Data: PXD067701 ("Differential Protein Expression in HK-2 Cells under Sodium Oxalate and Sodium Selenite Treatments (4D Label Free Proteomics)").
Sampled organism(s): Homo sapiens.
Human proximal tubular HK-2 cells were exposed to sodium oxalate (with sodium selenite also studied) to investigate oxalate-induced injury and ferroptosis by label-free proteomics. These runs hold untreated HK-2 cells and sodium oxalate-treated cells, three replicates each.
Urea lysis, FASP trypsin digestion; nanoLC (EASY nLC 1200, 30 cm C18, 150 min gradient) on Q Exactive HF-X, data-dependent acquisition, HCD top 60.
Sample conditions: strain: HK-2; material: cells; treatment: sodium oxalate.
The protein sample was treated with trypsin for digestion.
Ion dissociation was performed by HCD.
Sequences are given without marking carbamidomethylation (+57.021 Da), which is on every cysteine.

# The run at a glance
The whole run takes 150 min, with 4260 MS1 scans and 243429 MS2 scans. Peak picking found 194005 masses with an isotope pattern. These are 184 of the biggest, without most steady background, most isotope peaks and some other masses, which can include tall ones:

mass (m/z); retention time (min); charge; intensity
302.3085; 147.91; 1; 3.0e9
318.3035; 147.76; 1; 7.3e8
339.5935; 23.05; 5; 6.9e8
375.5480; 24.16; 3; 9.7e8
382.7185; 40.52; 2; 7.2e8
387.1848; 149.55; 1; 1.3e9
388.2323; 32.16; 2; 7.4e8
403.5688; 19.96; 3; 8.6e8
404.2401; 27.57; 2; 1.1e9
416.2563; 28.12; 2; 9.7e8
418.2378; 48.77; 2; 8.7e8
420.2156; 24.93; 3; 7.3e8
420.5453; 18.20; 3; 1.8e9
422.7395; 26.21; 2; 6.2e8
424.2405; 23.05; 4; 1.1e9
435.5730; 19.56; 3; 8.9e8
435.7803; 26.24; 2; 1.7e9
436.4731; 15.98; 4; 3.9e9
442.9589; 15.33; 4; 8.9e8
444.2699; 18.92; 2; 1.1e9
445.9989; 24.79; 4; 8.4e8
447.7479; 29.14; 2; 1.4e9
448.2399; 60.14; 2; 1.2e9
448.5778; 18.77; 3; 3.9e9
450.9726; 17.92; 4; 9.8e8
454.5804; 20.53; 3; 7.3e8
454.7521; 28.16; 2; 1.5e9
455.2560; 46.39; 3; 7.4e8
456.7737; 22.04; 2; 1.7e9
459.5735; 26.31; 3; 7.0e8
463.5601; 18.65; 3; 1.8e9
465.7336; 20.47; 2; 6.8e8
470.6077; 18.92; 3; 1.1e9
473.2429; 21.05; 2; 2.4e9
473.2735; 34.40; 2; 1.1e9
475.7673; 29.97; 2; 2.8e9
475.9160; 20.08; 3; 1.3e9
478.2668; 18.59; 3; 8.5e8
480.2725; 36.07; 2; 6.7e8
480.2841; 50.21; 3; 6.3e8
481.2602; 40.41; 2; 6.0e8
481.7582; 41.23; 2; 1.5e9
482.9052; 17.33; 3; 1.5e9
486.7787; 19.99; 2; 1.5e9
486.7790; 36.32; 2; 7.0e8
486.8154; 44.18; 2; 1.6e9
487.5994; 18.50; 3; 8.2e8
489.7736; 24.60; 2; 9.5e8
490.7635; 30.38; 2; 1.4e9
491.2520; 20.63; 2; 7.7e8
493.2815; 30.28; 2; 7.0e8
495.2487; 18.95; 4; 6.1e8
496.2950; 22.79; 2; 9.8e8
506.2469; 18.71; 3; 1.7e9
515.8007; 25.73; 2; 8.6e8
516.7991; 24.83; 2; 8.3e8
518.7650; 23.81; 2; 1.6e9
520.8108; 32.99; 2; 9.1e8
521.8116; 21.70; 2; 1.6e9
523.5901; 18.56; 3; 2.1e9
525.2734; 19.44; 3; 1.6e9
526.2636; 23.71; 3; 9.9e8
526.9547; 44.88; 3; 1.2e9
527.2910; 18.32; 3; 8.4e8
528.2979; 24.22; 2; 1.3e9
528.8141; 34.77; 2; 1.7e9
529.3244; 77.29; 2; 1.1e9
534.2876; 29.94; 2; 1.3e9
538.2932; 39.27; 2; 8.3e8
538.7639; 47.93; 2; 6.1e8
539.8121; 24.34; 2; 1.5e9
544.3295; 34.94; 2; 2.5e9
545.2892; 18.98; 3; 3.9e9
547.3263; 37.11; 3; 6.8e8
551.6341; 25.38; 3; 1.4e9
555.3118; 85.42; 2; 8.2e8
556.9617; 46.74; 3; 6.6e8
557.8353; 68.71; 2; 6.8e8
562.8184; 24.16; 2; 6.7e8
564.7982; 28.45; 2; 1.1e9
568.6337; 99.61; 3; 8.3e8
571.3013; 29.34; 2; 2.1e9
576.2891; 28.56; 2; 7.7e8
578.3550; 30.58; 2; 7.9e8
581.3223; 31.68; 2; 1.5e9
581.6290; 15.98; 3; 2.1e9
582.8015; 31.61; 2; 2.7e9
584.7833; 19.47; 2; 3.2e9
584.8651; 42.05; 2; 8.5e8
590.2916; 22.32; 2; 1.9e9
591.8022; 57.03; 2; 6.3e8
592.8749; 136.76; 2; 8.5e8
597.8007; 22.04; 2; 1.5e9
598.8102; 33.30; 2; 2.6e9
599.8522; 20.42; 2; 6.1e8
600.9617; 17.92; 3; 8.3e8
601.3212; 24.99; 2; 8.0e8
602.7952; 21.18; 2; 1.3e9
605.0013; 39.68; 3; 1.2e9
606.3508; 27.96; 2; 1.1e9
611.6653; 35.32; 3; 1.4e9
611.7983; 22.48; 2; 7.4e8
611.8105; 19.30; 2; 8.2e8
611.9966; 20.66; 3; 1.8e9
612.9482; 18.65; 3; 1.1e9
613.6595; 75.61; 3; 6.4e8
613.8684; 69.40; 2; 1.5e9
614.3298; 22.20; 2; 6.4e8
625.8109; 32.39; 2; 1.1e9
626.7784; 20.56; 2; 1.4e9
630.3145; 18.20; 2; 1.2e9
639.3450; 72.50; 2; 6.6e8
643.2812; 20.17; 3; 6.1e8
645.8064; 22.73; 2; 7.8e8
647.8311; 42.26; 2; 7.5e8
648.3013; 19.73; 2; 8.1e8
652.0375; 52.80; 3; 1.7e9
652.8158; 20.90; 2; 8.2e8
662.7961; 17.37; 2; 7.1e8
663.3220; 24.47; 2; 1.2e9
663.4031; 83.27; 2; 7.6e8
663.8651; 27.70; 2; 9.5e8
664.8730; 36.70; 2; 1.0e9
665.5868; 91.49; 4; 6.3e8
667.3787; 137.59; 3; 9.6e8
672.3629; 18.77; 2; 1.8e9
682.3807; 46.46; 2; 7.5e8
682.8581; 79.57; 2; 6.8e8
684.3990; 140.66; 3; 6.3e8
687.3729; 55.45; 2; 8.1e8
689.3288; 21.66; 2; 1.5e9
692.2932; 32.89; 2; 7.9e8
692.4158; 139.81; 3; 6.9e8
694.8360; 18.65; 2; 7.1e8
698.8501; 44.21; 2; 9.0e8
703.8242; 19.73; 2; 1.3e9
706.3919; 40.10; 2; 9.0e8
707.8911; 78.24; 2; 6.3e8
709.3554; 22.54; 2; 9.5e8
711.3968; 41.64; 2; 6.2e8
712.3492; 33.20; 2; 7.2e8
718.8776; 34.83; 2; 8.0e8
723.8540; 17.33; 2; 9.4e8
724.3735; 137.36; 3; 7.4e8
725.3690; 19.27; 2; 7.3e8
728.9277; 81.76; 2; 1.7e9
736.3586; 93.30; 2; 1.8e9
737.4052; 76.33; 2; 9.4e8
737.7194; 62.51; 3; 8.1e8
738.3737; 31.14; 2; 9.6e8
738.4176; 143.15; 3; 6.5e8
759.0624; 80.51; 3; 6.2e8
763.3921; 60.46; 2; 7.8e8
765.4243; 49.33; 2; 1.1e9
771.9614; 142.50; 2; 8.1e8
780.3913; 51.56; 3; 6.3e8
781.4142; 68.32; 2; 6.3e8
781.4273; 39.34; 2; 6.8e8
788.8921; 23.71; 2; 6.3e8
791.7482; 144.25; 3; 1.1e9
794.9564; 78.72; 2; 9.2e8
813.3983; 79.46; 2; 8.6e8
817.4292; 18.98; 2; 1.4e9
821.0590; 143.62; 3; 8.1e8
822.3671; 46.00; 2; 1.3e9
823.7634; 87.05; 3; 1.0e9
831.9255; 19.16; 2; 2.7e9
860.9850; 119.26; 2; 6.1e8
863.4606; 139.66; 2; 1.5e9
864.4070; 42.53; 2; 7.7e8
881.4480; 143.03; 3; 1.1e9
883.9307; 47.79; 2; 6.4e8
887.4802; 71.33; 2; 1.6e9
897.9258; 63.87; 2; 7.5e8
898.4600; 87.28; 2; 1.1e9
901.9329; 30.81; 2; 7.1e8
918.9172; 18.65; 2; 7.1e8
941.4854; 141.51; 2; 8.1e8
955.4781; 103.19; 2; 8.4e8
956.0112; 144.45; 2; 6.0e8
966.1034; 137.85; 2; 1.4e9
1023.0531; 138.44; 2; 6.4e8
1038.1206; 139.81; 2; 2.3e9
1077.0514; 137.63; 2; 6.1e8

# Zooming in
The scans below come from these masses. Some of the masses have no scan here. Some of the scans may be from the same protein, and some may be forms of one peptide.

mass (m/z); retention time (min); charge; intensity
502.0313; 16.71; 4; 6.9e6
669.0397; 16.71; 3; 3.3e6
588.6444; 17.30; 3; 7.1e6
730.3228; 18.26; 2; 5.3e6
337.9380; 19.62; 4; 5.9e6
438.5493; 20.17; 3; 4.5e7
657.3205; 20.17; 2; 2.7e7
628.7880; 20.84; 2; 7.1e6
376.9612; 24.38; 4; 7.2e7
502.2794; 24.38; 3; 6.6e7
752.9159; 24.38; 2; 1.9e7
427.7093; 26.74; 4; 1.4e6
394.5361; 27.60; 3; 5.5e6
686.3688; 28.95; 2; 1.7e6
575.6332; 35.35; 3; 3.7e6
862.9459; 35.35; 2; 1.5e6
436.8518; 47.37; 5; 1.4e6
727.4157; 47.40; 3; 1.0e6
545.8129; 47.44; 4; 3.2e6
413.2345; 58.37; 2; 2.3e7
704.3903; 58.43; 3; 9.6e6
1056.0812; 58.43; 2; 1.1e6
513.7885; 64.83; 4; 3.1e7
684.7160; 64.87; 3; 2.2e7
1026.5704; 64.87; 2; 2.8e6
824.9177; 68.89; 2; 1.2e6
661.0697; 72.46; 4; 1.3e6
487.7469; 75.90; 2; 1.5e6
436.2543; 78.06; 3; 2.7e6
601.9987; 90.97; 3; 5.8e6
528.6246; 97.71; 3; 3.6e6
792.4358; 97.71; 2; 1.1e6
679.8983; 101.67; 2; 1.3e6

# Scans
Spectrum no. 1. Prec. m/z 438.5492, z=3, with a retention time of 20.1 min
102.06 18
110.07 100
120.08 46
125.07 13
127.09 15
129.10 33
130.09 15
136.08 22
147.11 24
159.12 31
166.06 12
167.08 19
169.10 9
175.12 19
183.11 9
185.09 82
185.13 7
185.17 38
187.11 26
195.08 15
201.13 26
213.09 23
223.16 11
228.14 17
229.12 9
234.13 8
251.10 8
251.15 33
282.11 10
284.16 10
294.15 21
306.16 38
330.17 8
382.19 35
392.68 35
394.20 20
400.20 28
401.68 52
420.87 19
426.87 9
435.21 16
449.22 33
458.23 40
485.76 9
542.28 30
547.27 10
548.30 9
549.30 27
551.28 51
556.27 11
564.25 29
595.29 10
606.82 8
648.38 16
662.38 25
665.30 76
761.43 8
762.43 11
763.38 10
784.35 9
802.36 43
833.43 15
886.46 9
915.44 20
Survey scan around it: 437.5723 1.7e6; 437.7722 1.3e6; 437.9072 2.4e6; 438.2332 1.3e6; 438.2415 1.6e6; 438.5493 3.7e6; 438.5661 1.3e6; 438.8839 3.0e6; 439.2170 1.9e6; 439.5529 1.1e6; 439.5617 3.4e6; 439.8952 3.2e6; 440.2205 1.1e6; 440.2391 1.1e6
Peak annotations: 175.12 -> y1 +R; 306.16 -> y2 +M; 564.25 -> y4 +EE; 665.30 -> y5 +T; 802.36 -> y6 +H; 401.68 -> y6^2+; 915.44 -> y7 +L; 458.23 -> y7^2+; 551.28 -> y9^2+ +SV; 400.20 -> y10^3+ +P; 213.09 -> b2 +DP; 784.35 -> y6-H2O; 392.68 -> y6-H2O^2+; 449.22 -> y7-H2O^2+; 542.28 -> y9-H2O^2+; 195.08 -> b2-H2O; 282.11 -> b3-H2O; 185.09 -> a2; 159.12 -> internal SV-CO; 169.10 -> internal SV-H2O; 187.11 -> internal SV; 223.16 -> internal LH-CO; 251.15 -> internal LH; 284.16 -> internal PSV; 102.06 -> Imm-E; 110.07 -> Imm-H
Best match: DPSVLHTEEMR
ID confidence: 99%
Other contenders: none in contention
Source protein: Hsc70-interacting protein (ST13, P50502) (or a close relative)

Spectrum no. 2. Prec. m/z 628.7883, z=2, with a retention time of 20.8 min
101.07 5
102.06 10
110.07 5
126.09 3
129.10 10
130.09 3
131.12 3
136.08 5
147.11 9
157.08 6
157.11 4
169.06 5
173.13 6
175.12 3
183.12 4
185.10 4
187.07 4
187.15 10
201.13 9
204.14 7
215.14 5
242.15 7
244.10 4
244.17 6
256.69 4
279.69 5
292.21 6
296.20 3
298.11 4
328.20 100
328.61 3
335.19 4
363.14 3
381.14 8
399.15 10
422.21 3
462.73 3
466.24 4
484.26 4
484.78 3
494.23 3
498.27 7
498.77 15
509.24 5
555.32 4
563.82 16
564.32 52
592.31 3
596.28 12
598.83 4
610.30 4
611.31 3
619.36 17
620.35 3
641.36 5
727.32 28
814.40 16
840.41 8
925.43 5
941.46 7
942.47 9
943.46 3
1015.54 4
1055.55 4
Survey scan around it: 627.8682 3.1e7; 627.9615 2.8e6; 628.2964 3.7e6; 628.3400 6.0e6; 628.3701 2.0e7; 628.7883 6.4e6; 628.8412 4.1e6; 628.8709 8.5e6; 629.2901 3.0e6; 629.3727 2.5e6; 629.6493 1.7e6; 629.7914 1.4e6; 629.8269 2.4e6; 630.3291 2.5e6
Peak annotations: 147.11 -> y1 +K; 204.14 -> y2 +G; 422.21 -> y4 +SM; 509.24 -> y5 +S; 596.28 -> y6 +S; 727.32 -> y7 +M; 840.41 -> y8 +I; 941.46 -> y9 +T; 187.07 -> b2 +EG; 129.10 -> y1-H2O; 130.09 -> y1-NH3; 169.06 -> b2-H2O; 298.11 -> b3-H2O; 399.15 -> b4-H2O; 102.06 -> a1
Best match: EGETIMSSSMGK
ID confidence: 99%
Other contenders: none in contention
Source protein: Coatomer subunit delta (ARCN1, P48444)

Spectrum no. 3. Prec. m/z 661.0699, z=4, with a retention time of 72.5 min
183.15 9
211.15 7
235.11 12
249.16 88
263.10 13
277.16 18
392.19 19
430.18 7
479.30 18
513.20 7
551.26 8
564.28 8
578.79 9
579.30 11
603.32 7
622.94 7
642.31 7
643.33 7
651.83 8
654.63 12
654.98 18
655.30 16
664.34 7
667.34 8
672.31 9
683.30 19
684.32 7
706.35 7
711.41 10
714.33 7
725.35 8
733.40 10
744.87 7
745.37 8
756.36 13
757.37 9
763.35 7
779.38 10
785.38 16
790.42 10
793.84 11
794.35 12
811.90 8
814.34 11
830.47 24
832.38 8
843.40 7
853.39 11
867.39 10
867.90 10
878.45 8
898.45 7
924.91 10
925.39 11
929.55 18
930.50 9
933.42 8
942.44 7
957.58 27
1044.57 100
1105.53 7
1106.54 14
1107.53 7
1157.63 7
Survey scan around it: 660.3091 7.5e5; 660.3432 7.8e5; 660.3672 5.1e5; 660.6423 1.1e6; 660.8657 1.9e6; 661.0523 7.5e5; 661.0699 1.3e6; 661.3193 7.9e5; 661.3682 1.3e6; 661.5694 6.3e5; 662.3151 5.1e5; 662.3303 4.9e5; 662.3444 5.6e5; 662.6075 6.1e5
Peak annotations: 1106.54 -> y9; 744.87 -> y13^2+; 513.20 -> b4; 683.30 -> b6 +VA; 814.34 -> b7 +M; 832.38 -> b22^3+; 745.37 -> y13^2+ 13C
Best match: HCQSVAMPIEPGDIGYVDTTHWK
ID confidence: 60%
Other contenders: none in contention
Source protein: Bombesin receptor-activated protein C6orf89 (C6orf89, Q6UWU4), if the peptide is right

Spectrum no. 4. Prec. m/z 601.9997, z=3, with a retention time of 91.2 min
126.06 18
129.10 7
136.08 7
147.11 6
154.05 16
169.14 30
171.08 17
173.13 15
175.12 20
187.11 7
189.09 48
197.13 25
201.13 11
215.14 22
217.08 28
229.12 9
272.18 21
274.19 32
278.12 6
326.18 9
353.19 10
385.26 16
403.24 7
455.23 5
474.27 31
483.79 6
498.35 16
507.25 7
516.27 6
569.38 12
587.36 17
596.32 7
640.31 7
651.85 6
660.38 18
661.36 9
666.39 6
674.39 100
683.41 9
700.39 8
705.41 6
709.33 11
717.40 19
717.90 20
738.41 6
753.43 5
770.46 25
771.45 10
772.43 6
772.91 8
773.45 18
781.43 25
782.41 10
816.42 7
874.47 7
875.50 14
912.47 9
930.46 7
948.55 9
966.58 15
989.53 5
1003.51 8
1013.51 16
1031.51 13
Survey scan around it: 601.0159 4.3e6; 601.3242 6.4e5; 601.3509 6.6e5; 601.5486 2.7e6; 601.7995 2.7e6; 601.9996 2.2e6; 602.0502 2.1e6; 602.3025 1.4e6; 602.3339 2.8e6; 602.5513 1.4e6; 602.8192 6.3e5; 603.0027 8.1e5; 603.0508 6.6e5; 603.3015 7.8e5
Peak annotations: -
Best match: not identified

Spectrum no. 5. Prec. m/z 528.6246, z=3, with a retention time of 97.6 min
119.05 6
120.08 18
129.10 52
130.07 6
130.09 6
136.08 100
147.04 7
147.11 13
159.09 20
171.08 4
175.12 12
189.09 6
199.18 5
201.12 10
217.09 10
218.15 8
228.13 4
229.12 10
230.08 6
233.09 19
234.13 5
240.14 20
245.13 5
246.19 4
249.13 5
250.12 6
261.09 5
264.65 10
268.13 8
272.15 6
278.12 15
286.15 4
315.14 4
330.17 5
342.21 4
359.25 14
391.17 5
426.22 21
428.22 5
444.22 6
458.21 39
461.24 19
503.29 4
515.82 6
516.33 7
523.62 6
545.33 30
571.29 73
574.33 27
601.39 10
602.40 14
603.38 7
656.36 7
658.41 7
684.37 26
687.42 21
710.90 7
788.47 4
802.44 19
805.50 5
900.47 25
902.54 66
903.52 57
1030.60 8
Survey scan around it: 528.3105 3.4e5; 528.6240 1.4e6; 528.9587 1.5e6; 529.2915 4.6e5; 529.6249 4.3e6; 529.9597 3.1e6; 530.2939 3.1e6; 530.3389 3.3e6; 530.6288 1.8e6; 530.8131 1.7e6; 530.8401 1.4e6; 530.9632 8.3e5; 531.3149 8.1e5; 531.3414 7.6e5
Peak annotations: 175.12 -> y1 +R; 359.25 -> y3 +LA; 545.33 -> y4 +W; 658.41 -> y5 +L; 902.54 -> y7 +PF; 515.82 -> y8^2+ +K; 710.90 -> y11^2+ +NFE; 278.12 -> b2 +YN; 342.21 -> y3-NH3; 264.65 -> y4-NH3^2+; 261.09 -> b2-NH3; 250.12 -> a2; 391.17 -> internal NFE; 120.08 -> Imm-F; 136.08 -> Imm-Y; 159.09 -> Imm-W; 516.33 -> y8^2+ 13C
Best match: YNFEKPFLWLAR
ID confidence: 99%
Other contenders: none in contention
Source protein: GTP-binding nuclear protein Ran (RAN, P62826)

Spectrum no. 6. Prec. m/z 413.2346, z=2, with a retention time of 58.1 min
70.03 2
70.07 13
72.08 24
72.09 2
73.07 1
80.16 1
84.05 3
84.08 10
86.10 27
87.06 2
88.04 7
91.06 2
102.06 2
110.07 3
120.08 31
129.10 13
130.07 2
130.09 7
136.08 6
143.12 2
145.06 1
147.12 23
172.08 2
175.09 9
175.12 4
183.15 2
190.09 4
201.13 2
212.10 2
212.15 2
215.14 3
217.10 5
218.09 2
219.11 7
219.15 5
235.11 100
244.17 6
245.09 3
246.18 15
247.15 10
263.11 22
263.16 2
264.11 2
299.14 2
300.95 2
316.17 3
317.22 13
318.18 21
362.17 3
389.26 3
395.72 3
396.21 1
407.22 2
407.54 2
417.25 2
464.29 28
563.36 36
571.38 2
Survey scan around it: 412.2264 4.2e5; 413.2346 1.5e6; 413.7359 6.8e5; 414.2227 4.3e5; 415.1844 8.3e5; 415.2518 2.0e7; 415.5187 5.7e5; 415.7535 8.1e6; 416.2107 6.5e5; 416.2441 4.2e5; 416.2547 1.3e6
Peak annotations: 147.12 -> y1 +K; 246.18 -> y2 +V; 317.22 -> y3 +A; 464.29 -> y4 +F; 563.36 -> y5 +V; 263.11 -> b2 +DF; 362.17 -> b3 +V; 129.10 -> y1-H2O; 130.09 -> y1-NH3; 245.09 -> b2-H2O; 88.04 -> a1; 235.11 -> a2; 219.11 -> internal FA; 247.15 -> internal FV; 318.18 -> internal VFA; 417.25 -> internal VFAV; 72.08 -> Imm-V; 84.08 -> Imm-K-NH3; 120.08 -> Imm-F
Best match: DFVFAVK
ID confidence: 98%
Other contenders: none in contention
Source protein: Lysosome-associated membrane glycoprotein 2 (LAMP2, P13473)

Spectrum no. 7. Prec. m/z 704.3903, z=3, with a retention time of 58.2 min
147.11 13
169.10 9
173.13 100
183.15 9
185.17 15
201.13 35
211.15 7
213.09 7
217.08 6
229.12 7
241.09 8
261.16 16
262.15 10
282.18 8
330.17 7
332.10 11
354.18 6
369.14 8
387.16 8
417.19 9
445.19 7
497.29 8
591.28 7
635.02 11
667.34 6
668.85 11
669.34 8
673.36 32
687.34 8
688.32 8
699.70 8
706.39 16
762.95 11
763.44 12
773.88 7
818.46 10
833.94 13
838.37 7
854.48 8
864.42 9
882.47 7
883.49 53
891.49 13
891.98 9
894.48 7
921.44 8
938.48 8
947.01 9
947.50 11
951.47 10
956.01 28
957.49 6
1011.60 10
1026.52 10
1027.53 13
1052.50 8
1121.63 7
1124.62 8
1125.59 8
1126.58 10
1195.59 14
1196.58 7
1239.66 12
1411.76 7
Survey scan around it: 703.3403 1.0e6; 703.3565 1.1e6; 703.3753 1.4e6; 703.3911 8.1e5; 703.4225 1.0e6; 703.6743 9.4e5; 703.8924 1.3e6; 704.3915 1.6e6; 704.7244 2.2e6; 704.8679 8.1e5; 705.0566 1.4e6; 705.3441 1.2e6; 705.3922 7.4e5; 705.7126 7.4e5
Peak annotations: 147.11 -> y1 +K; 673.36 -> y6; 883.49 -> y8 +PI; 1011.60 -> y9 +K; 1411.76 -> y13; 706.39 -> y13^2+; 762.95 -> y14^2+ +L; 891.49 -> y16^2+ +EQ; 956.01 -> y17^2+ +E; 201.13 -> b2 +SI; 330.17 -> b3 +E; 497.29 -> y9-H2O^2+; 818.46 -> y15-NH3^2+; 882.47 -> y16-H2O^2+; 947.01 -> y17-H2O^2+; 947.50 -> y17-NH3^2+; 173.13 -> a2; 183.15 -> internal PI-CO; 211.15 -> internal PI; 229.12 -> internal ID
Best match: SIEEQLGTEIKPIPSNIDK
ID confidence: 90%
Other contenders: none in contention
Source protein: Probable ATP-dependent RNA helicase DDX6 (DDX6, P26196)

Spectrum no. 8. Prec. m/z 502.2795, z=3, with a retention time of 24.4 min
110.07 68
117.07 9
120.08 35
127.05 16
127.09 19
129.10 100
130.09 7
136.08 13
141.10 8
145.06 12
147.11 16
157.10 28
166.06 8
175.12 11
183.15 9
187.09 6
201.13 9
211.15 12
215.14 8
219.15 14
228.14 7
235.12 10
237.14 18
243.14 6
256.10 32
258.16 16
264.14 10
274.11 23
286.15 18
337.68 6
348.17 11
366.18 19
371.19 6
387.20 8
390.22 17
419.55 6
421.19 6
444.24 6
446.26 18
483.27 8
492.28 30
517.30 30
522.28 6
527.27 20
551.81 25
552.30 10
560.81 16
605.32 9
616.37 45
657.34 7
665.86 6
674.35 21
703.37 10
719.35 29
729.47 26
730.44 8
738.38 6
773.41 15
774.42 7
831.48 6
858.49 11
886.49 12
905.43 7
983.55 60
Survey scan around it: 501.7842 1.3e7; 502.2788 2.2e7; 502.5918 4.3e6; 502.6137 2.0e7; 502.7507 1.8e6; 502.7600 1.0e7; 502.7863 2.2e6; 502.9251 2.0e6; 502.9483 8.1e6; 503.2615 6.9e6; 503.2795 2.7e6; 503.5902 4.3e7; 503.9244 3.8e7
Peak annotations: 175.12 -> y1 +R; 390.22 -> y3 +TN; 527.27 -> y4 +H; 264.14 -> y4^2+; 674.35 -> y5 +F; 337.68 -> y5^2+; 773.41 -> y6 +V; 387.20 -> y6^2+; 886.49 -> y7 +L; 983.55 -> y8 +P; 492.28 -> y8^2+; 560.81 -> y9^2+ +H; 157.10 -> b2 +GV; 522.28 -> b5 +EVH; 831.48 -> b8 +PLV; 483.27 -> y8-H2O^2+; 551.81 -> y9-H2O^2+; 552.30 -> y9-NH3^2+; 665.86 -> y11-H2O^2+; 657.34 -> b12-NH3^2+; 129.10 -> a2; 183.15 -> internal PL-CO; 211.15 -> internal PL; 235.12 -> internal HP; 237.14 -> internal VH; 366.18 -> internal EVH; 110.07 -> Imm-H; 120.08 -> Imm-F
Best match: GVEVHPLVFHTNR
ID confidence: 99%
Other contenders: none in contention
Source protein: GTP-binding nuclear protein Ran (RAN, P62826)

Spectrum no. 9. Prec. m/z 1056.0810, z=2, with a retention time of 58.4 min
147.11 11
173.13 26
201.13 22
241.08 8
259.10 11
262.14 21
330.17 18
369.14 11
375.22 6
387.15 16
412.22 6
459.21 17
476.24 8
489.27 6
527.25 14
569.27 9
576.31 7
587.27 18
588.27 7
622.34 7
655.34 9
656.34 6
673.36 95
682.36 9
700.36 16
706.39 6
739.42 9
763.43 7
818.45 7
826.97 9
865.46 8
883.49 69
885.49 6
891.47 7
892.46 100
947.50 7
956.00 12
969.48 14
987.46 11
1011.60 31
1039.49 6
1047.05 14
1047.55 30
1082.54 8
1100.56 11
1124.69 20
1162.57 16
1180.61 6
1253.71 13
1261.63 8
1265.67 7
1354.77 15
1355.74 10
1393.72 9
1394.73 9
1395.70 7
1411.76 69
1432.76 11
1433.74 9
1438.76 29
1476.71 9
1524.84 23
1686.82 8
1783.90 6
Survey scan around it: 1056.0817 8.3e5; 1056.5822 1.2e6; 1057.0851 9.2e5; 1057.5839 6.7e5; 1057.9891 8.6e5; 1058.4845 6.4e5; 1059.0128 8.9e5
Same neutral mass as scan 7, in a different charge state and at about the same time. The peaks in common include that scan's y1, y6, y8, y9, y13, y13^2+, y16^2+ and y17^2+.
Peak annotations: 147.11 -> y1 +K; 262.14 -> y2 +D; 375.22 -> y3 +I; 489.27 -> y4 +N; 576.31 -> y5 +S; 673.36 -> y6 +P; 883.49 -> y8 +PI; 1011.60 -> y9 +K; 1124.69 -> y10 +I; 1253.71 -> y11 +E; 1354.77 -> y12 +T; 1411.76 -> y13 +G; 706.39 -> y13^2+; 1524.84 -> y14 +L; 826.97 -> y15^2+ +Q; 891.47 -> y16^2+ +E; 956.00 -> y17^2+ +E; 201.13 -> b2 +SI; 330.17 -> b3 +E; 459.21 -> b4 +E; 587.27 -> b5 +Q; 700.36 -> b6 +L; 987.46 -> b9 +GTE; 1100.56 -> b10 +I; 1438.76 -> b13 +KPI; 655.34 -> y6-H2O; 656.34 -> y6-NH3; 1394.73 -> y13-NH3; 818.45 -> y15-NH3^2+; 947.50 -> y17-NH3^2+; 569.27 -> b5-H2O; 682.36 -> b6-H2O; 1082.54 -> b10-H2O; 173.13 -> a2; 1047.05 -> precursor-H2O^2+; 1047.55 -> precursor-NH3^2+; 241.08 -> internal EE-H2O; 259.10 -> internal EE; 369.14 -> internal EEQ-H2O; 387.15 -> internal EEQ; 412.22 -> internal IPSN; 527.25 -> internal PSNID
Best match: SIEEQLGTEIKPIPSNIDK
ID confidence: 99%
Other contenders: none in contention
Source protein: Probable ATP-dependent RNA helicase DDX6 (DDX6, P26196)

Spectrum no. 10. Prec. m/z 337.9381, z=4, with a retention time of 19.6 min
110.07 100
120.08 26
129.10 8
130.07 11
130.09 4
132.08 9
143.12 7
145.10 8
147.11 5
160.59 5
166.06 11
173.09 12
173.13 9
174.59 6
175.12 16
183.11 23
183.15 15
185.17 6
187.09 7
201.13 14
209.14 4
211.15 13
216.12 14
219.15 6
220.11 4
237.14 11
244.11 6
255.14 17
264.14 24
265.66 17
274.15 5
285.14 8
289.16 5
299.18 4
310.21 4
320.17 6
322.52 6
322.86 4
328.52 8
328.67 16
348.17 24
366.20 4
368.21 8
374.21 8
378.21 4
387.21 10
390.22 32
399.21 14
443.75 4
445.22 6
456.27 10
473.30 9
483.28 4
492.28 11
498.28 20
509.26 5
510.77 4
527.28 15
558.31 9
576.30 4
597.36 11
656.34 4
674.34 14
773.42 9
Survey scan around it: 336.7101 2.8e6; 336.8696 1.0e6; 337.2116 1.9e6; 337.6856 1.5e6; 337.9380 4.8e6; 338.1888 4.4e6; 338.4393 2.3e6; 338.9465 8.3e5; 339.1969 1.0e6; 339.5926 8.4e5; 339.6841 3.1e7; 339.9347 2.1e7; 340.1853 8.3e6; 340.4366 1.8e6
Relative to scan 8, the neutral mass is about 156.09 Da lighter. The peaks in common include scan 8's y1, y3, y4, y4^2+, y5, y6, y6^2+ and y8^2+.
Peak annotations: 175.12 -> y1 +R; 289.16 -> y2 +N; 390.22 -> y3 +T; 527.28 -> y4 +H; 264.14 -> y4^2+; 674.34 -> y5 +F; 773.42 -> y6 +V; 387.21 -> y6^2+; 443.75 -> y7^2+ +L; 492.28 -> y8^2+ +P; 328.52 -> y8^3+; 374.21 -> y9^3+ +H; 509.26 -> y4-H2O; 255.14 -> y4-H2O^2+; 656.34 -> y5-H2O; 328.67 -> y5-H2O^2+; 378.21 -> y6-H2O^2+; 483.28 -> y8-H2O^2+; 348.17 -> b3-H2O; 174.59 -> b3-H2O^2+; 445.22 -> b4-H2O; 558.31 -> b5-H2O; 201.13 -> a2; 183.15 -> internal PL-CO; 209.14 -> internal VH-CO; 211.15 -> internal PL; 237.14 -> internal VH; 285.14 -> internal FH; 310.21 -> internal PLV; 110.07 -> Imm-H; 120.08 -> Imm-F
Best match: EVHPLVFHTNR
ID confidence: 99%
Other contenders: none in contention
Source protein: GTP-binding nuclear protein Ran (RAN, P62826)

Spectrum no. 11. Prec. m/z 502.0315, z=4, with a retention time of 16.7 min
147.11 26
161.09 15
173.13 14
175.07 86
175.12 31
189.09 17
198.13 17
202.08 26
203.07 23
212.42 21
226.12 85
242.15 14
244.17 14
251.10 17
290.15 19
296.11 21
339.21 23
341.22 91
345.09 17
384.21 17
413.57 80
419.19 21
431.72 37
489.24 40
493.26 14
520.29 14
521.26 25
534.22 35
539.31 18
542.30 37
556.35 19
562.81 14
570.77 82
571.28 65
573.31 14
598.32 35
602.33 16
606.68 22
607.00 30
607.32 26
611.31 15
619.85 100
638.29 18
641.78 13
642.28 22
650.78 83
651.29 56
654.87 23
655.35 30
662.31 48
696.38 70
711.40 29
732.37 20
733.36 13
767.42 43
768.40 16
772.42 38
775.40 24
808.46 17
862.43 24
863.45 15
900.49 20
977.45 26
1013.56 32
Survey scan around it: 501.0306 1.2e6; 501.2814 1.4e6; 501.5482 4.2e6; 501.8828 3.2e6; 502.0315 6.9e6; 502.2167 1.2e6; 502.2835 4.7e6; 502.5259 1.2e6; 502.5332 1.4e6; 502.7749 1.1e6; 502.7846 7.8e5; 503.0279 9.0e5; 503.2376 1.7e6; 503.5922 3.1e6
Peak annotations: 147.11 -> y1 +K; 244.17 -> y2 +P; 341.22 -> y3 +P; 556.35 -> y5 +SK; 772.42 -> y7 +SE; 900.49 -> y8 +Q; 1013.56 -> y9 +L; 619.85 -> y11^2+ +PQ; 413.57 -> y11^3+; 655.35 -> y12^2+ +A; 542.30 -> b5; 696.38 -> b7 +PG; 767.42 -> b8 +A; 384.21 -> b8^2+; 562.81 -> y10-NH3^2+; 226.12 -> internal PGA; 339.21 -> internal PQL
Best match: LKGQDPGAPQLQSESKPPK
ID confidence: 99%
Other contenders: none in contention
Source protein: G patch domain-containing protein 4 (GPATCH4, Q5T3I0)

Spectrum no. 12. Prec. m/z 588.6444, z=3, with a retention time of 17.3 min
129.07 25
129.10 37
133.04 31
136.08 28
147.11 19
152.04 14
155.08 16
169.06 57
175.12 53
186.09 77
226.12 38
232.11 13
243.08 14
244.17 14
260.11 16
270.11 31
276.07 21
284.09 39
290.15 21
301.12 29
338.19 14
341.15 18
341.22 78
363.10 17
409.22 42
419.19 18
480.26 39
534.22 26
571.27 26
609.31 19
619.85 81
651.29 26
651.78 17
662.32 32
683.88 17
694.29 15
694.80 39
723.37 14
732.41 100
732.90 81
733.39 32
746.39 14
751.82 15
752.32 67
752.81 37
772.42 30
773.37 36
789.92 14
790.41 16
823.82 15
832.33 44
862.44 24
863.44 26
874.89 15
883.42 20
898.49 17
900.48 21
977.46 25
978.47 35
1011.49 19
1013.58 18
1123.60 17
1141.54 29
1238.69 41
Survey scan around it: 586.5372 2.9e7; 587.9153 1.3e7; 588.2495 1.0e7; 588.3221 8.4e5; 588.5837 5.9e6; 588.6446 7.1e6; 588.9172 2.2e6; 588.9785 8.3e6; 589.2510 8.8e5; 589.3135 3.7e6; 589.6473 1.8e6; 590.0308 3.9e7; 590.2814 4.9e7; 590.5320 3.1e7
Against scan 11, this peptide measures about 241.19 Da lighter. Recurring here: that scan's y1, y2, y3, y7, y8 and y11^2+. Moved by the same mass: scan 11's b5 to 301.12 (b3 here).
Peak annotations: 147.11 -> y1 +K; 244.17 -> y2 +P; 341.22 -> y3 +P; 772.42 -> y7; 900.48 -> y8 +Q; 1013.58 -> y9 +L; 1238.69 -> y11 +PQ; 619.85 -> y11^2+; 683.88 -> y13^2+ +GA; 732.41 -> y14^2+ +P; 789.92 -> y15^2+ +D; 186.09 -> b2 +GQ; 301.12 -> b3 +D; 129.10 -> y1-H2O; 1123.60 -> y10-H2O; 169.06 -> b2-NH3; 284.09 -> b3-NH3; 226.12 -> internal PGA; 270.11 -> internal DPG; 341.15 -> internal QDP; 790.41 -> y15^2+ 13C
Best match: GQDPGAPQLQSESKPPK
ID confidence: 99%
Other contenders: none in contention
Source protein: G patch domain-containing protein 4 (GPATCH4, Q5T3I0)

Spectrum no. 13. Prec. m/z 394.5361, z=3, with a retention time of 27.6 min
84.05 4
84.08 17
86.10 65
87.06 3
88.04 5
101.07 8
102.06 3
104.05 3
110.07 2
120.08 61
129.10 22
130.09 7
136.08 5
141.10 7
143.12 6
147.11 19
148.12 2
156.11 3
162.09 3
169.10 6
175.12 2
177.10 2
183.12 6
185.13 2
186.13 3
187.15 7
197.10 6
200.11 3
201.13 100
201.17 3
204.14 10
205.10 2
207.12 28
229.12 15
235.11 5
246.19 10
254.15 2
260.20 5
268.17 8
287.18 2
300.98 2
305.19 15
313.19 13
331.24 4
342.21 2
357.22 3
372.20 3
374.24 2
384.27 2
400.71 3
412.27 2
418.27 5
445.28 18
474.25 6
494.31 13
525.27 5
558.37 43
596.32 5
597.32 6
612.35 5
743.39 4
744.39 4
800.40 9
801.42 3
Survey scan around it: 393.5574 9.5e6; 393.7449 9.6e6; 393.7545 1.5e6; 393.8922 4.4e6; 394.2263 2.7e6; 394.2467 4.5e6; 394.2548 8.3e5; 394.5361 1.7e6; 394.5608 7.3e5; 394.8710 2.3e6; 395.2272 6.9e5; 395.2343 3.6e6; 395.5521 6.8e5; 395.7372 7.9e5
Peak annotations: 147.11 -> y1 +K; 612.35 -> y5; 743.39 -> y6 +M; 372.20 -> y6^2+; 800.40 -> y7 +G; 400.71 -> y7^2+; 474.25 -> y8^2+ +F; 235.11 -> b2 +SF; 129.10 -> y1-H2O; 130.09 -> y1-NH3; 207.12 -> a2; 84.08 -> Imm-K-NH3; 88.04 -> Imm-D; 104.05 -> Imm-M; 120.08 -> Imm-F; 148.12 -> y1 13C
Best match: SFFGMDRPPK
ID confidence: 80%
Other contenders: none in contention
Source protein: GDP-fucose protein O-fucosyltransferase 1 (POFUT1, Q9H488), if the peptide is right

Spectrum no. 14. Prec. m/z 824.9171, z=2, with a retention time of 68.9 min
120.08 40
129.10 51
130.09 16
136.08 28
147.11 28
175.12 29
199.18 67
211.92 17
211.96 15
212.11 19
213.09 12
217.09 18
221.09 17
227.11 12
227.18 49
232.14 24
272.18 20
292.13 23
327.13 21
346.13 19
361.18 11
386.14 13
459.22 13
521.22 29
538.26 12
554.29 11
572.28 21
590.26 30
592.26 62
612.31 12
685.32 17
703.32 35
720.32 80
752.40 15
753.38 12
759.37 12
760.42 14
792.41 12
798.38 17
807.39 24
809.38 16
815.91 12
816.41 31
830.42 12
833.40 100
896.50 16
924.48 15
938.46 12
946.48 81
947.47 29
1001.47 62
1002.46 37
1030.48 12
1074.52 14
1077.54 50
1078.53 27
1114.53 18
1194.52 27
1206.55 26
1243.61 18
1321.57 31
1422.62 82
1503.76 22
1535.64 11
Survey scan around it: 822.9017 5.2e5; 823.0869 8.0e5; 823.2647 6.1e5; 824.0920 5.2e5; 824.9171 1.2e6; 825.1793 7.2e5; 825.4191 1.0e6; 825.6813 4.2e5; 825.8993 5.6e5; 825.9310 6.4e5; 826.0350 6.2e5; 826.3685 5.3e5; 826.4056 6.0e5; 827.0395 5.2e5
Peak annotations: 175.12 -> y1 +R; 232.14 -> y2 +G; 361.18 -> y3 +E; 521.22 -> y4 +C; 592.26 -> y5 +A; 720.32 -> y6 +Q; 833.40 -> y7 +L; 946.48 -> y8 +L; 1077.54 -> y9 +M; 1206.55 -> y10 +E; 1321.57 -> y11 +D; 1422.62 -> y12 +T; 227.18 -> b2 +IL; 703.32 -> b6; 816.41 -> b7 +L; 759.37 -> y13-H2O^2+; 554.29 -> b5-H2O; 685.32 -> b6-H2O; 199.18 -> a2; 815.91 -> precursor-H2O^2+; 217.09 -> internal TD; 346.13 -> internal TDE
Best match: ILTDEMLLQACEGR
ID confidence: 99%
Other contenders: none in contention
Source protein: G patch domain-containing protein 4 (GPATCH4, Q5T3I0)

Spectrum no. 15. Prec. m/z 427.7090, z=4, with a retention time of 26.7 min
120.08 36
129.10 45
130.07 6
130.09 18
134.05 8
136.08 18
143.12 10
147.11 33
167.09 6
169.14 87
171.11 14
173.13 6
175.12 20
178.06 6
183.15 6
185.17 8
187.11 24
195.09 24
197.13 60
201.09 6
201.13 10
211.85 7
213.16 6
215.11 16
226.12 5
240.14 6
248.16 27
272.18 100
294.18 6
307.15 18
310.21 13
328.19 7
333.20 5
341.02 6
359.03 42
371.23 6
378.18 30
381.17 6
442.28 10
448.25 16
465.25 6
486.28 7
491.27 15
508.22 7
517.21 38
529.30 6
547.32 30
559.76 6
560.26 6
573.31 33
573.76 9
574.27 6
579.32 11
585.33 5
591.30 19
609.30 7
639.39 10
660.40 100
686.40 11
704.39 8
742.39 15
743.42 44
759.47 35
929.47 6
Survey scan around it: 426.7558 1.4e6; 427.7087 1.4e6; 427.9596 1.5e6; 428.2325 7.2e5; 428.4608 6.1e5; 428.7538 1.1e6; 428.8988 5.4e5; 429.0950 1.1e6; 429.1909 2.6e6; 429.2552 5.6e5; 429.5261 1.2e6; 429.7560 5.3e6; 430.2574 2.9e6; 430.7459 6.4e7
Peak annotations: 147.11 -> y1 +K; 307.15 -> y2 +C; 378.18 -> y3 +A; 491.27 -> y4 +L; 195.09 -> b2 +GH; 381.17 -> b3 +W; 517.21 -> b9^2+; 573.76 -> b10^2+ +L; 129.10 -> y1-H2O; 130.09 -> y1-NH3; 591.30 -> y11-NH3^2+; 167.09 -> a2
Best match: GHWEEAAHDLALACK
ID confidence: 99%
Other contenders: none in contention
Source protein: Hsc70-interacting protein (ST13, P50502) (or a close relative)

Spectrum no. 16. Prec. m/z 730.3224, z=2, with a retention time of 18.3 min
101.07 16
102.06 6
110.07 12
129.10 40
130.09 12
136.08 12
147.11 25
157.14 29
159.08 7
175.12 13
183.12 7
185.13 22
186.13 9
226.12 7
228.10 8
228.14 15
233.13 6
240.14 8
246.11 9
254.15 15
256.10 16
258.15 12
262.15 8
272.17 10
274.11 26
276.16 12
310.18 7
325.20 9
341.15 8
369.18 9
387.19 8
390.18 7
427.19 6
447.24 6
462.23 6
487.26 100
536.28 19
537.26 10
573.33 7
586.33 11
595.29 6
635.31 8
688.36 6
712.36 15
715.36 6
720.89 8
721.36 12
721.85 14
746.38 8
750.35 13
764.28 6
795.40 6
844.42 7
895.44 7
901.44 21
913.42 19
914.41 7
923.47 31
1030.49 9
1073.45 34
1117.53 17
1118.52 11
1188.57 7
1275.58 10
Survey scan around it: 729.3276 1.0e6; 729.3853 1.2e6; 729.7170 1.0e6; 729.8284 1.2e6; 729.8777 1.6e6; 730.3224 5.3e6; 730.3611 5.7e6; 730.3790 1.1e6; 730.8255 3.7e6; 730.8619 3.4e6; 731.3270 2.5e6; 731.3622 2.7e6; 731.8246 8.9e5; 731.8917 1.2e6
Peak annotations: 147.11 -> y1 +K; 310.18 -> y2 +Y; 447.24 -> y3 +H; 635.31 -> y5 +ST; 750.35 -> y6 +D; 913.42 -> y7 +Y; 1073.45 -> y8 +C; 274.11 -> b3 +DGT; 387.19 -> b4 +I; 129.10 -> y1-H2O; 130.09 -> y1-NH3; 256.10 -> b3-H2O; 369.18 -> b4-H2O; 246.11 -> a3; 110.07 -> Imm-H; 136.08 -> Imm-Y
Best match: DGTICYDSTHYK
ID confidence: 99%
Other contenders: none in contention
Source protein: Aldo-keto reductase family 1 member A1 (AKR1A1, P14550)

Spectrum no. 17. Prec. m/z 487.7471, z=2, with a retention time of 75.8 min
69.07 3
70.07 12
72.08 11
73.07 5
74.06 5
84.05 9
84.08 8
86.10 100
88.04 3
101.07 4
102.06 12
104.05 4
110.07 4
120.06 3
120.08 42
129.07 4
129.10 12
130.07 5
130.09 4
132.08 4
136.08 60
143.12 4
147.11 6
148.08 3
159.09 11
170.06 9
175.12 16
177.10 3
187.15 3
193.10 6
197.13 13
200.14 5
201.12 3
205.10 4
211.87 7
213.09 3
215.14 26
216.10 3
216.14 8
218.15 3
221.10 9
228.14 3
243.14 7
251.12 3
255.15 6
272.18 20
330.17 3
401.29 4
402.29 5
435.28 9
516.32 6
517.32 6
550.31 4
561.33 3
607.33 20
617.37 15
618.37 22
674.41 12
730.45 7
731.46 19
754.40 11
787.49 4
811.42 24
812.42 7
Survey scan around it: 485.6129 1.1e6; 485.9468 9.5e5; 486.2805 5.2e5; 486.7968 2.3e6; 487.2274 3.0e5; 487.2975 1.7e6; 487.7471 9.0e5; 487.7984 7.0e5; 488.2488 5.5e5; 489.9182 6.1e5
Peak annotations: 175.12 -> y1 +R; 435.28 -> y3 +IF; 550.31 -> y4 +D; 607.33 -> y5 +G; 754.40 -> y6 +F; 811.42 -> y7 +G; 221.10 -> b2 +YG; 193.10 -> a2; 86.10 -> Imm-L/I; 88.04 -> Imm-D; 120.08 -> Imm-F; 136.08 -> Imm-Y
Best match: YGFGDIFR
ID confidence: 99%
Other contenders: none in contention
Source protein: ATP-dependent DNA helicase Q1 (RECQL, P46063)

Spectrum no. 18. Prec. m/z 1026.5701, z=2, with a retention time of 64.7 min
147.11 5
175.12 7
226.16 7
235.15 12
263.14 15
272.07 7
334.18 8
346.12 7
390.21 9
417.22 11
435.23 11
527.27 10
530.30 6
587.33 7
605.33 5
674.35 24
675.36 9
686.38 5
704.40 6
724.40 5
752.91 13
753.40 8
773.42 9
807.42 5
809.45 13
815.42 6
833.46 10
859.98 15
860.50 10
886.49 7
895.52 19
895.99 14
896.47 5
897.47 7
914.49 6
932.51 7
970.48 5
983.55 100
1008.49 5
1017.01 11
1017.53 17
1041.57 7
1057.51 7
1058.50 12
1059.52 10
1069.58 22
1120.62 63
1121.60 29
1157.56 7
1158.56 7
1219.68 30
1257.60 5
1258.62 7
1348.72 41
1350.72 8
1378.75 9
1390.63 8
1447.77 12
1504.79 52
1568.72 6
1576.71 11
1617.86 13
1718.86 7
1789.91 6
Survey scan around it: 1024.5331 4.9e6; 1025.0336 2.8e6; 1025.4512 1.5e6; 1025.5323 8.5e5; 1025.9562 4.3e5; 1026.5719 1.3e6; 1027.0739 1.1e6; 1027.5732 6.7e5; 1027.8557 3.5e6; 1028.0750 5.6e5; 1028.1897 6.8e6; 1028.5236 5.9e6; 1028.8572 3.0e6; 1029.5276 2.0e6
Relative to scan 8, the neutral mass is about 547.31 Da heavier. Recurring here: that scan's y1, y3, y4, y5, y6, y7 and y8. Shifted by that mass: that scan's b2 to 704.40 (b7 here), b5 to 1069.58 (b10 here).
Peak annotations: 175.12 -> y1 +R; 390.21 -> y3 +TN; 527.27 -> y4 +H; 674.35 -> y5 +F; 773.42 -> y6 +V; 886.49 -> y7 +L; 983.55 -> y8 +P; 1120.62 -> y9 +H; 1219.68 -> y10 +V; 1348.72 -> y11 +E; 1447.77 -> y12 +V; 724.40 -> y12^2+; 1504.79 -> y13 +G; 752.91 -> y13^2+; 809.45 -> y14^2+ +L; 859.98 -> y15^2+ +T; 263.14 -> b2 +YV; 334.18 -> b3 +A; 435.23 -> b4 +T; 605.33 -> b6 +LG; 704.40 -> b7 +V; 833.46 -> b8 +E; 932.51 -> b9 +V; 1069.58 -> b10 +H; 1378.75 -> b13 +PLV; 417.22 -> b4-H2O; 530.30 -> b5-H2O; 587.33 -> b6-H2O; 686.38 -> b7-H2O; 815.42 -> b8-H2O; 914.49 -> b9-H2O; 235.15 -> a2
Best match: YVATLGVEVHPLVFHTNR
ID confidence: 99%
Other contenders: none in contention
Source protein: GTP-binding nuclear protein Ran (RAN, P62826)

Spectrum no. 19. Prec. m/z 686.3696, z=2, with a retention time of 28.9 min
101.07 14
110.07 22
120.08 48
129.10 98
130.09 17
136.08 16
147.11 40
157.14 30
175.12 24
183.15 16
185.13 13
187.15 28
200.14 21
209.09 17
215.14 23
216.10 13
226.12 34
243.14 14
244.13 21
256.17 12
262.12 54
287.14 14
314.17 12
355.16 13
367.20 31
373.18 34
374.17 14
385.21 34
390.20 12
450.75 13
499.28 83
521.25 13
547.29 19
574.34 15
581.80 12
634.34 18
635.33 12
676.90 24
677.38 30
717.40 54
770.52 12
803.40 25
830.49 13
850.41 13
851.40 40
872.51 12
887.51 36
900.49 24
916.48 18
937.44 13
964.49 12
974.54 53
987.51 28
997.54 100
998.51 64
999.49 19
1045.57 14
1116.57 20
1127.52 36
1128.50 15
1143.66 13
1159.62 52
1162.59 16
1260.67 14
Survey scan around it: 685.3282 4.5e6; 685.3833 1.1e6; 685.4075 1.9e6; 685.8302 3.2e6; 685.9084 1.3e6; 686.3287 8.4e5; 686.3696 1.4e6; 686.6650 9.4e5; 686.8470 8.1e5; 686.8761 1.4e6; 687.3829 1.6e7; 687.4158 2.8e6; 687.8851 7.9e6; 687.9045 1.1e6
Peak annotations: 147.11 -> y1 +K; 803.40 -> y7; 916.48 -> y8 +L; 987.51 -> y9 +A; 1116.57 -> y10 +E; 256.17 -> b3 +AAI; 385.21 -> b4 +E; 129.10 -> y1-H2O; 130.09 -> y1-NH3; 367.20 -> b4-H2O; 101.07 -> Imm-Q
Best match: AAIEALNDGELQK
ID confidence: 90%
Other contenders: none in contention
Source protein: Hsc70-interacting protein (ST13, P50502) (or a close relative)

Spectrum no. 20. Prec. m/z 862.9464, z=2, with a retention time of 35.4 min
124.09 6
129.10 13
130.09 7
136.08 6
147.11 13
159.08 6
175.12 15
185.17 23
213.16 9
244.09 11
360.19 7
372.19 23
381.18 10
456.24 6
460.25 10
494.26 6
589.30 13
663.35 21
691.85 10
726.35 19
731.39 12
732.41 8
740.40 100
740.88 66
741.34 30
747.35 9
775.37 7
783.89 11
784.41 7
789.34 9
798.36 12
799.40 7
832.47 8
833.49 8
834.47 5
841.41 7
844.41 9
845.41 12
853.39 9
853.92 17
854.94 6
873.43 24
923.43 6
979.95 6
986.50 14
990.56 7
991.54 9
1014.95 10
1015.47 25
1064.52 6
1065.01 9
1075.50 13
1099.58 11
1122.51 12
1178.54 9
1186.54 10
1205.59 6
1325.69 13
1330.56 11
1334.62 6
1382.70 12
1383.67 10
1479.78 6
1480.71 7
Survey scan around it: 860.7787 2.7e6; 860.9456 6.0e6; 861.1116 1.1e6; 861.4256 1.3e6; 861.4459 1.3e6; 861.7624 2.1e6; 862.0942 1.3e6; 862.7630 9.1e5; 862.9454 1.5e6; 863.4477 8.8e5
Peak annotations: 147.11 -> y1 +K; 460.25 -> y4 +GQQ; 589.30 -> y5 +E; 726.35 -> y6 +H; 873.43 -> y7 +F; 986.50 -> y8 +L; 1099.58 -> y9 +L; 1325.69 -> y11 +PE; 663.35 -> y11^2+; 1382.70 -> y12 +G; 691.85 -> y12^2+; 1479.78 -> y13 +P; 740.40 -> y13^2+; 783.89 -> y14^2+ +S; 159.08 -> b2 +TG; 129.10 -> y1-H2O; 130.09 -> y1-NH3; 731.39 -> y13-H2O^2+; 775.37 -> y14-NH3^2+; 853.92 -> precursor-H2O^2+; 381.18 -> internal PGPE
Best match: TGSPGPELLFHEGQQK
ID confidence: 99%
Other contenders: none in contention
Source protein: Zinc finger MYM-type protein 3 (ZMYM3, Q14202)

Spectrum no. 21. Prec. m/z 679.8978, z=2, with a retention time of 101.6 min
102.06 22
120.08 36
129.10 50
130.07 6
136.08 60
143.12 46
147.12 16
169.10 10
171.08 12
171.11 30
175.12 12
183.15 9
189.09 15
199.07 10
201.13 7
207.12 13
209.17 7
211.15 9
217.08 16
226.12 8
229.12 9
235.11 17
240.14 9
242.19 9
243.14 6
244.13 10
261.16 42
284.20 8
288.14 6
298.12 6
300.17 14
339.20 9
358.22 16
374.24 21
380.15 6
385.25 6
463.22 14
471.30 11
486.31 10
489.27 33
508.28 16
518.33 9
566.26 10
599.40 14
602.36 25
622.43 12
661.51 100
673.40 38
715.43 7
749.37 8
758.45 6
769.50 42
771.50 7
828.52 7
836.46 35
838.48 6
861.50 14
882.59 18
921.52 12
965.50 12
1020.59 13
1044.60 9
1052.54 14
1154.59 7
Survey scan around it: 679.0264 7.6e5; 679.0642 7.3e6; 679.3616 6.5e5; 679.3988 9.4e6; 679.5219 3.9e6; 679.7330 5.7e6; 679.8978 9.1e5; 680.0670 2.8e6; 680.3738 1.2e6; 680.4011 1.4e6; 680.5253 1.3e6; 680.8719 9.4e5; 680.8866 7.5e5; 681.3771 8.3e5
Peak annotations: 175.12 -> y1 +R; 758.45 -> y6; 921.52 -> y7 +Y; 1020.59 -> y8 +V; 169.10 -> b2 +AP; 240.14 -> b3 +A; 102.06 -> Imm-E; 136.08 -> Imm-Y
Best match: APAVVYIEILDR
ID confidence: 80%
Other contenders: none in contention
Source protein: Serine protease HTRA2, mitochondrial (HTRA2, O43464), if the peptide is right

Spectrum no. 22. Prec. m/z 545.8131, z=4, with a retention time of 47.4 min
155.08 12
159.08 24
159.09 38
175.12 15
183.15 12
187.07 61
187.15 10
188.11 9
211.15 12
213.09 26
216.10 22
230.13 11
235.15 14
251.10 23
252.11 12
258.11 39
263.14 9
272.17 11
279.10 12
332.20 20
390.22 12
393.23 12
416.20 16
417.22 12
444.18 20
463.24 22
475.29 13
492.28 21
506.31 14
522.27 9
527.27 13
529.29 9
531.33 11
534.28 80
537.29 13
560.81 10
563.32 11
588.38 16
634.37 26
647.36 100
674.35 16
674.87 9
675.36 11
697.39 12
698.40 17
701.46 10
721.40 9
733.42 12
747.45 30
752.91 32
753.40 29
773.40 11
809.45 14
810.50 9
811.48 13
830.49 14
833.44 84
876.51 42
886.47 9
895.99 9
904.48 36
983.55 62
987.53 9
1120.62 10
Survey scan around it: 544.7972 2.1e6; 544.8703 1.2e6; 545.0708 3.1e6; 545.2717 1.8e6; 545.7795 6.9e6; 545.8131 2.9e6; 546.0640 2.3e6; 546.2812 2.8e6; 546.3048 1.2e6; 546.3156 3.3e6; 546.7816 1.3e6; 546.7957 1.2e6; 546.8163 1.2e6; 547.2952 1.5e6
Relative to scan 18, the neutral mass is about 128.10 Da heavier. The peaks in common include scan 18's y3, y4, y5, y6, y8, y9, y13^2+ and y14^2+. Moved by the same mass: scan 18's b4 to 563.32 (b5 here), b6 to 733.42 (b7 here).
Peak annotations: 175.12 -> y1 +R; 390.22 -> y3 +TN; 527.27 -> y4 +H; 674.35 -> y5 +F; 773.40 -> y6 +V; 886.47 -> y7 +L; 983.55 -> y8 +P; 492.28 -> y8^2+; 1120.62 -> y9 +H; 560.81 -> y9^2+; 674.87 -> y11^2+ +EV; 752.91 -> y13^2+ +GV; 809.45 -> y14^2+ +L; 563.32 -> b5; 733.42 -> b7 +LG; 895.99 -> b16^2+
Best match: KYVATLGVEVHPLVFHTNR
ID confidence: 99%
Other contenders: none in contention
Source protein: GTP-binding nuclear protein Ran (RAN, P62826)

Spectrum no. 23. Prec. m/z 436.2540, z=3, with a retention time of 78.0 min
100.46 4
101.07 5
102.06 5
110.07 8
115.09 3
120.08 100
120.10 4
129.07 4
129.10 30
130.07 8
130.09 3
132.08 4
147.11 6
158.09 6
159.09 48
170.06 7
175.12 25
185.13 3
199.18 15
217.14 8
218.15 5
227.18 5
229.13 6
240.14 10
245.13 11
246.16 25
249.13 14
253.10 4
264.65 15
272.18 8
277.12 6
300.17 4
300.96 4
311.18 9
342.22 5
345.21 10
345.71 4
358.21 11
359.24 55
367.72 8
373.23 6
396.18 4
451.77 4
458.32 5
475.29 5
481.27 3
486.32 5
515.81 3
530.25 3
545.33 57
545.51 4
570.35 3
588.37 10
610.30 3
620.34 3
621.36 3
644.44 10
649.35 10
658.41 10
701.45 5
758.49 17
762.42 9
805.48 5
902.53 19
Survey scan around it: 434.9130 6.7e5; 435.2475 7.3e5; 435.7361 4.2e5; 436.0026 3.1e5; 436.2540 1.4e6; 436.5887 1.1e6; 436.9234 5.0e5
Relative to scan 5, the neutral mass is about 277.11 Da lighter. Shared peaks include scan 5's y1, y3, y4, y5, y7 and y8^2+.
Peak annotations: 175.12 -> y1 +R; 246.16 -> y2 +A; 359.24 -> y3 +L; 545.33 -> y4 +W; 658.41 -> y5 +L; 805.48 -> y6 +F; 902.53 -> y7 +P; 451.77 -> y7^2+; 515.81 -> y8^2+ +K; 277.12 -> b2 +FE; 649.35 -> b5 +KPF; 762.42 -> b6 +L; 158.09 -> y1-NH3; 229.13 -> y2-NH3; 342.22 -> y3-NH3; 264.65 -> y4-NH3^2+; 249.13 -> a2; 185.13 -> internal LA; 245.13 -> internal PF; 272.18 -> internal LW-CO; 300.17 -> internal LW; 358.21 -> internal PFL; 373.23 -> internal KPF; 102.06 -> Imm-E; 120.08 -> Imm-F; 159.09 -> Imm-W
Best match: FEKPFLWLAR
ID confidence: 99%
Other contenders: none in contention
Source protein: GTP-binding nuclear protein Ran (RAN, P62826)

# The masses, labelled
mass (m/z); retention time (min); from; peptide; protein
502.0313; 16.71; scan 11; LKGQDPGAPQLQSESKPPK; GPATCH4
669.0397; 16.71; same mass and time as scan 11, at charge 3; LKGQDPGAPQLQSESKPPK; GPATCH4
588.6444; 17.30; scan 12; GQDPGAPQLQSESKPPK; GPATCH4
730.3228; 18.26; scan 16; DGTICYDSTHYK; AKR1A1
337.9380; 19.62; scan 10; EVHPLVFHTNR; RAN
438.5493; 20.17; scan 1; DPSVLHTEEMR; ST13 (or a close relative)
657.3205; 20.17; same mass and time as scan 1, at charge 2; DPSVLHTEEMR; ST13 (or a close relative)
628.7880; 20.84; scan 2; EGETIMSSSMGK; ARCN1
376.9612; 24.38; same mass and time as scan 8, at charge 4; GVEVHPLVFHTNR; RAN
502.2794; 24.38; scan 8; GVEVHPLVFHTNR; RAN
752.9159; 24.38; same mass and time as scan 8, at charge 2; GVEVHPLVFHTNR; RAN
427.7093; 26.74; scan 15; GHWEEAAHDLALACK; ST13 (or a close relative)
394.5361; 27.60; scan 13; SFFGMDRPPK (uncertain); POFUT1, if the peptide is right
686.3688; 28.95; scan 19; AAIEALNDGELQK; ST13 (or a close relative)
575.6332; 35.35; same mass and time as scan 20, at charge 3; TGSPGPELLFHEGQQK; ZMYM3
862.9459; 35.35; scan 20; TGSPGPELLFHEGQQK; ZMYM3
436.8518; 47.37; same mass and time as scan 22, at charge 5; KYVATLGVEVHPLVFHTNR; RAN
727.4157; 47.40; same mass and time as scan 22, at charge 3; KYVATLGVEVHPLVFHTNR; RAN
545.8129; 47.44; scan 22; KYVATLGVEVHPLVFHTNR; RAN
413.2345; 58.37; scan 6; DFVFAVK; LAMP2
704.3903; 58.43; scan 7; SIEEQLGTEIKPIPSNIDK; DDX6
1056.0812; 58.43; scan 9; SIEEQLGTEIKPIPSNIDK; DDX6
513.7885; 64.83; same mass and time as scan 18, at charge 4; YVATLGVEVHPLVFHTNR; RAN
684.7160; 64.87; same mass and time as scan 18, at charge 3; YVATLGVEVHPLVFHTNR; RAN
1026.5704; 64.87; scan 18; YVATLGVEVHPLVFHTNR; RAN
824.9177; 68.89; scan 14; ILTDEMLLQACEGR; GPATCH4
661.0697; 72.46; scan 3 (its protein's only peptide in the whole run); HCQSVAMPIEPGDIGYVDTTHWK (uncertain); C6orf89, if the peptide is right (rests on one peptide)
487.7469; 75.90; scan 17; YGFGDIFR; RECQL
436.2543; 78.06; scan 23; FEKPFLWLAR; RAN
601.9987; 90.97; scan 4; unlabelled; -
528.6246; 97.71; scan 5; YNFEKPFLWLAR; RAN
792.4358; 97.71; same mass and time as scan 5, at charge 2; YNFEKPFLWLAR; RAN
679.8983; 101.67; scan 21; APAVVYIEILDR (uncertain); HTRA2, if the peptide is right

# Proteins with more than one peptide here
- Scans 1, 15 and 19: 3 peptides of Hsc70-interacting protein (ST13, P50502). These scans cover residues 19-29, 120-132 and 196-210 of its 369 residues. Each could also come from a close relative.
- Scans 5, 8, 10, 18, 22 and 23: 6 peptides of GTP-binding nuclear protein Ran (RAN, P62826). These scans cover residues 38-56 and 155-166 of its 216 residues.
- Scans 11, 12 and 14: 3 peptides of G patch domain-containing protein 4 (GPATCH4, Q5T3I0). These scans cover residues 142-155 and 185-203 of its 446 residues.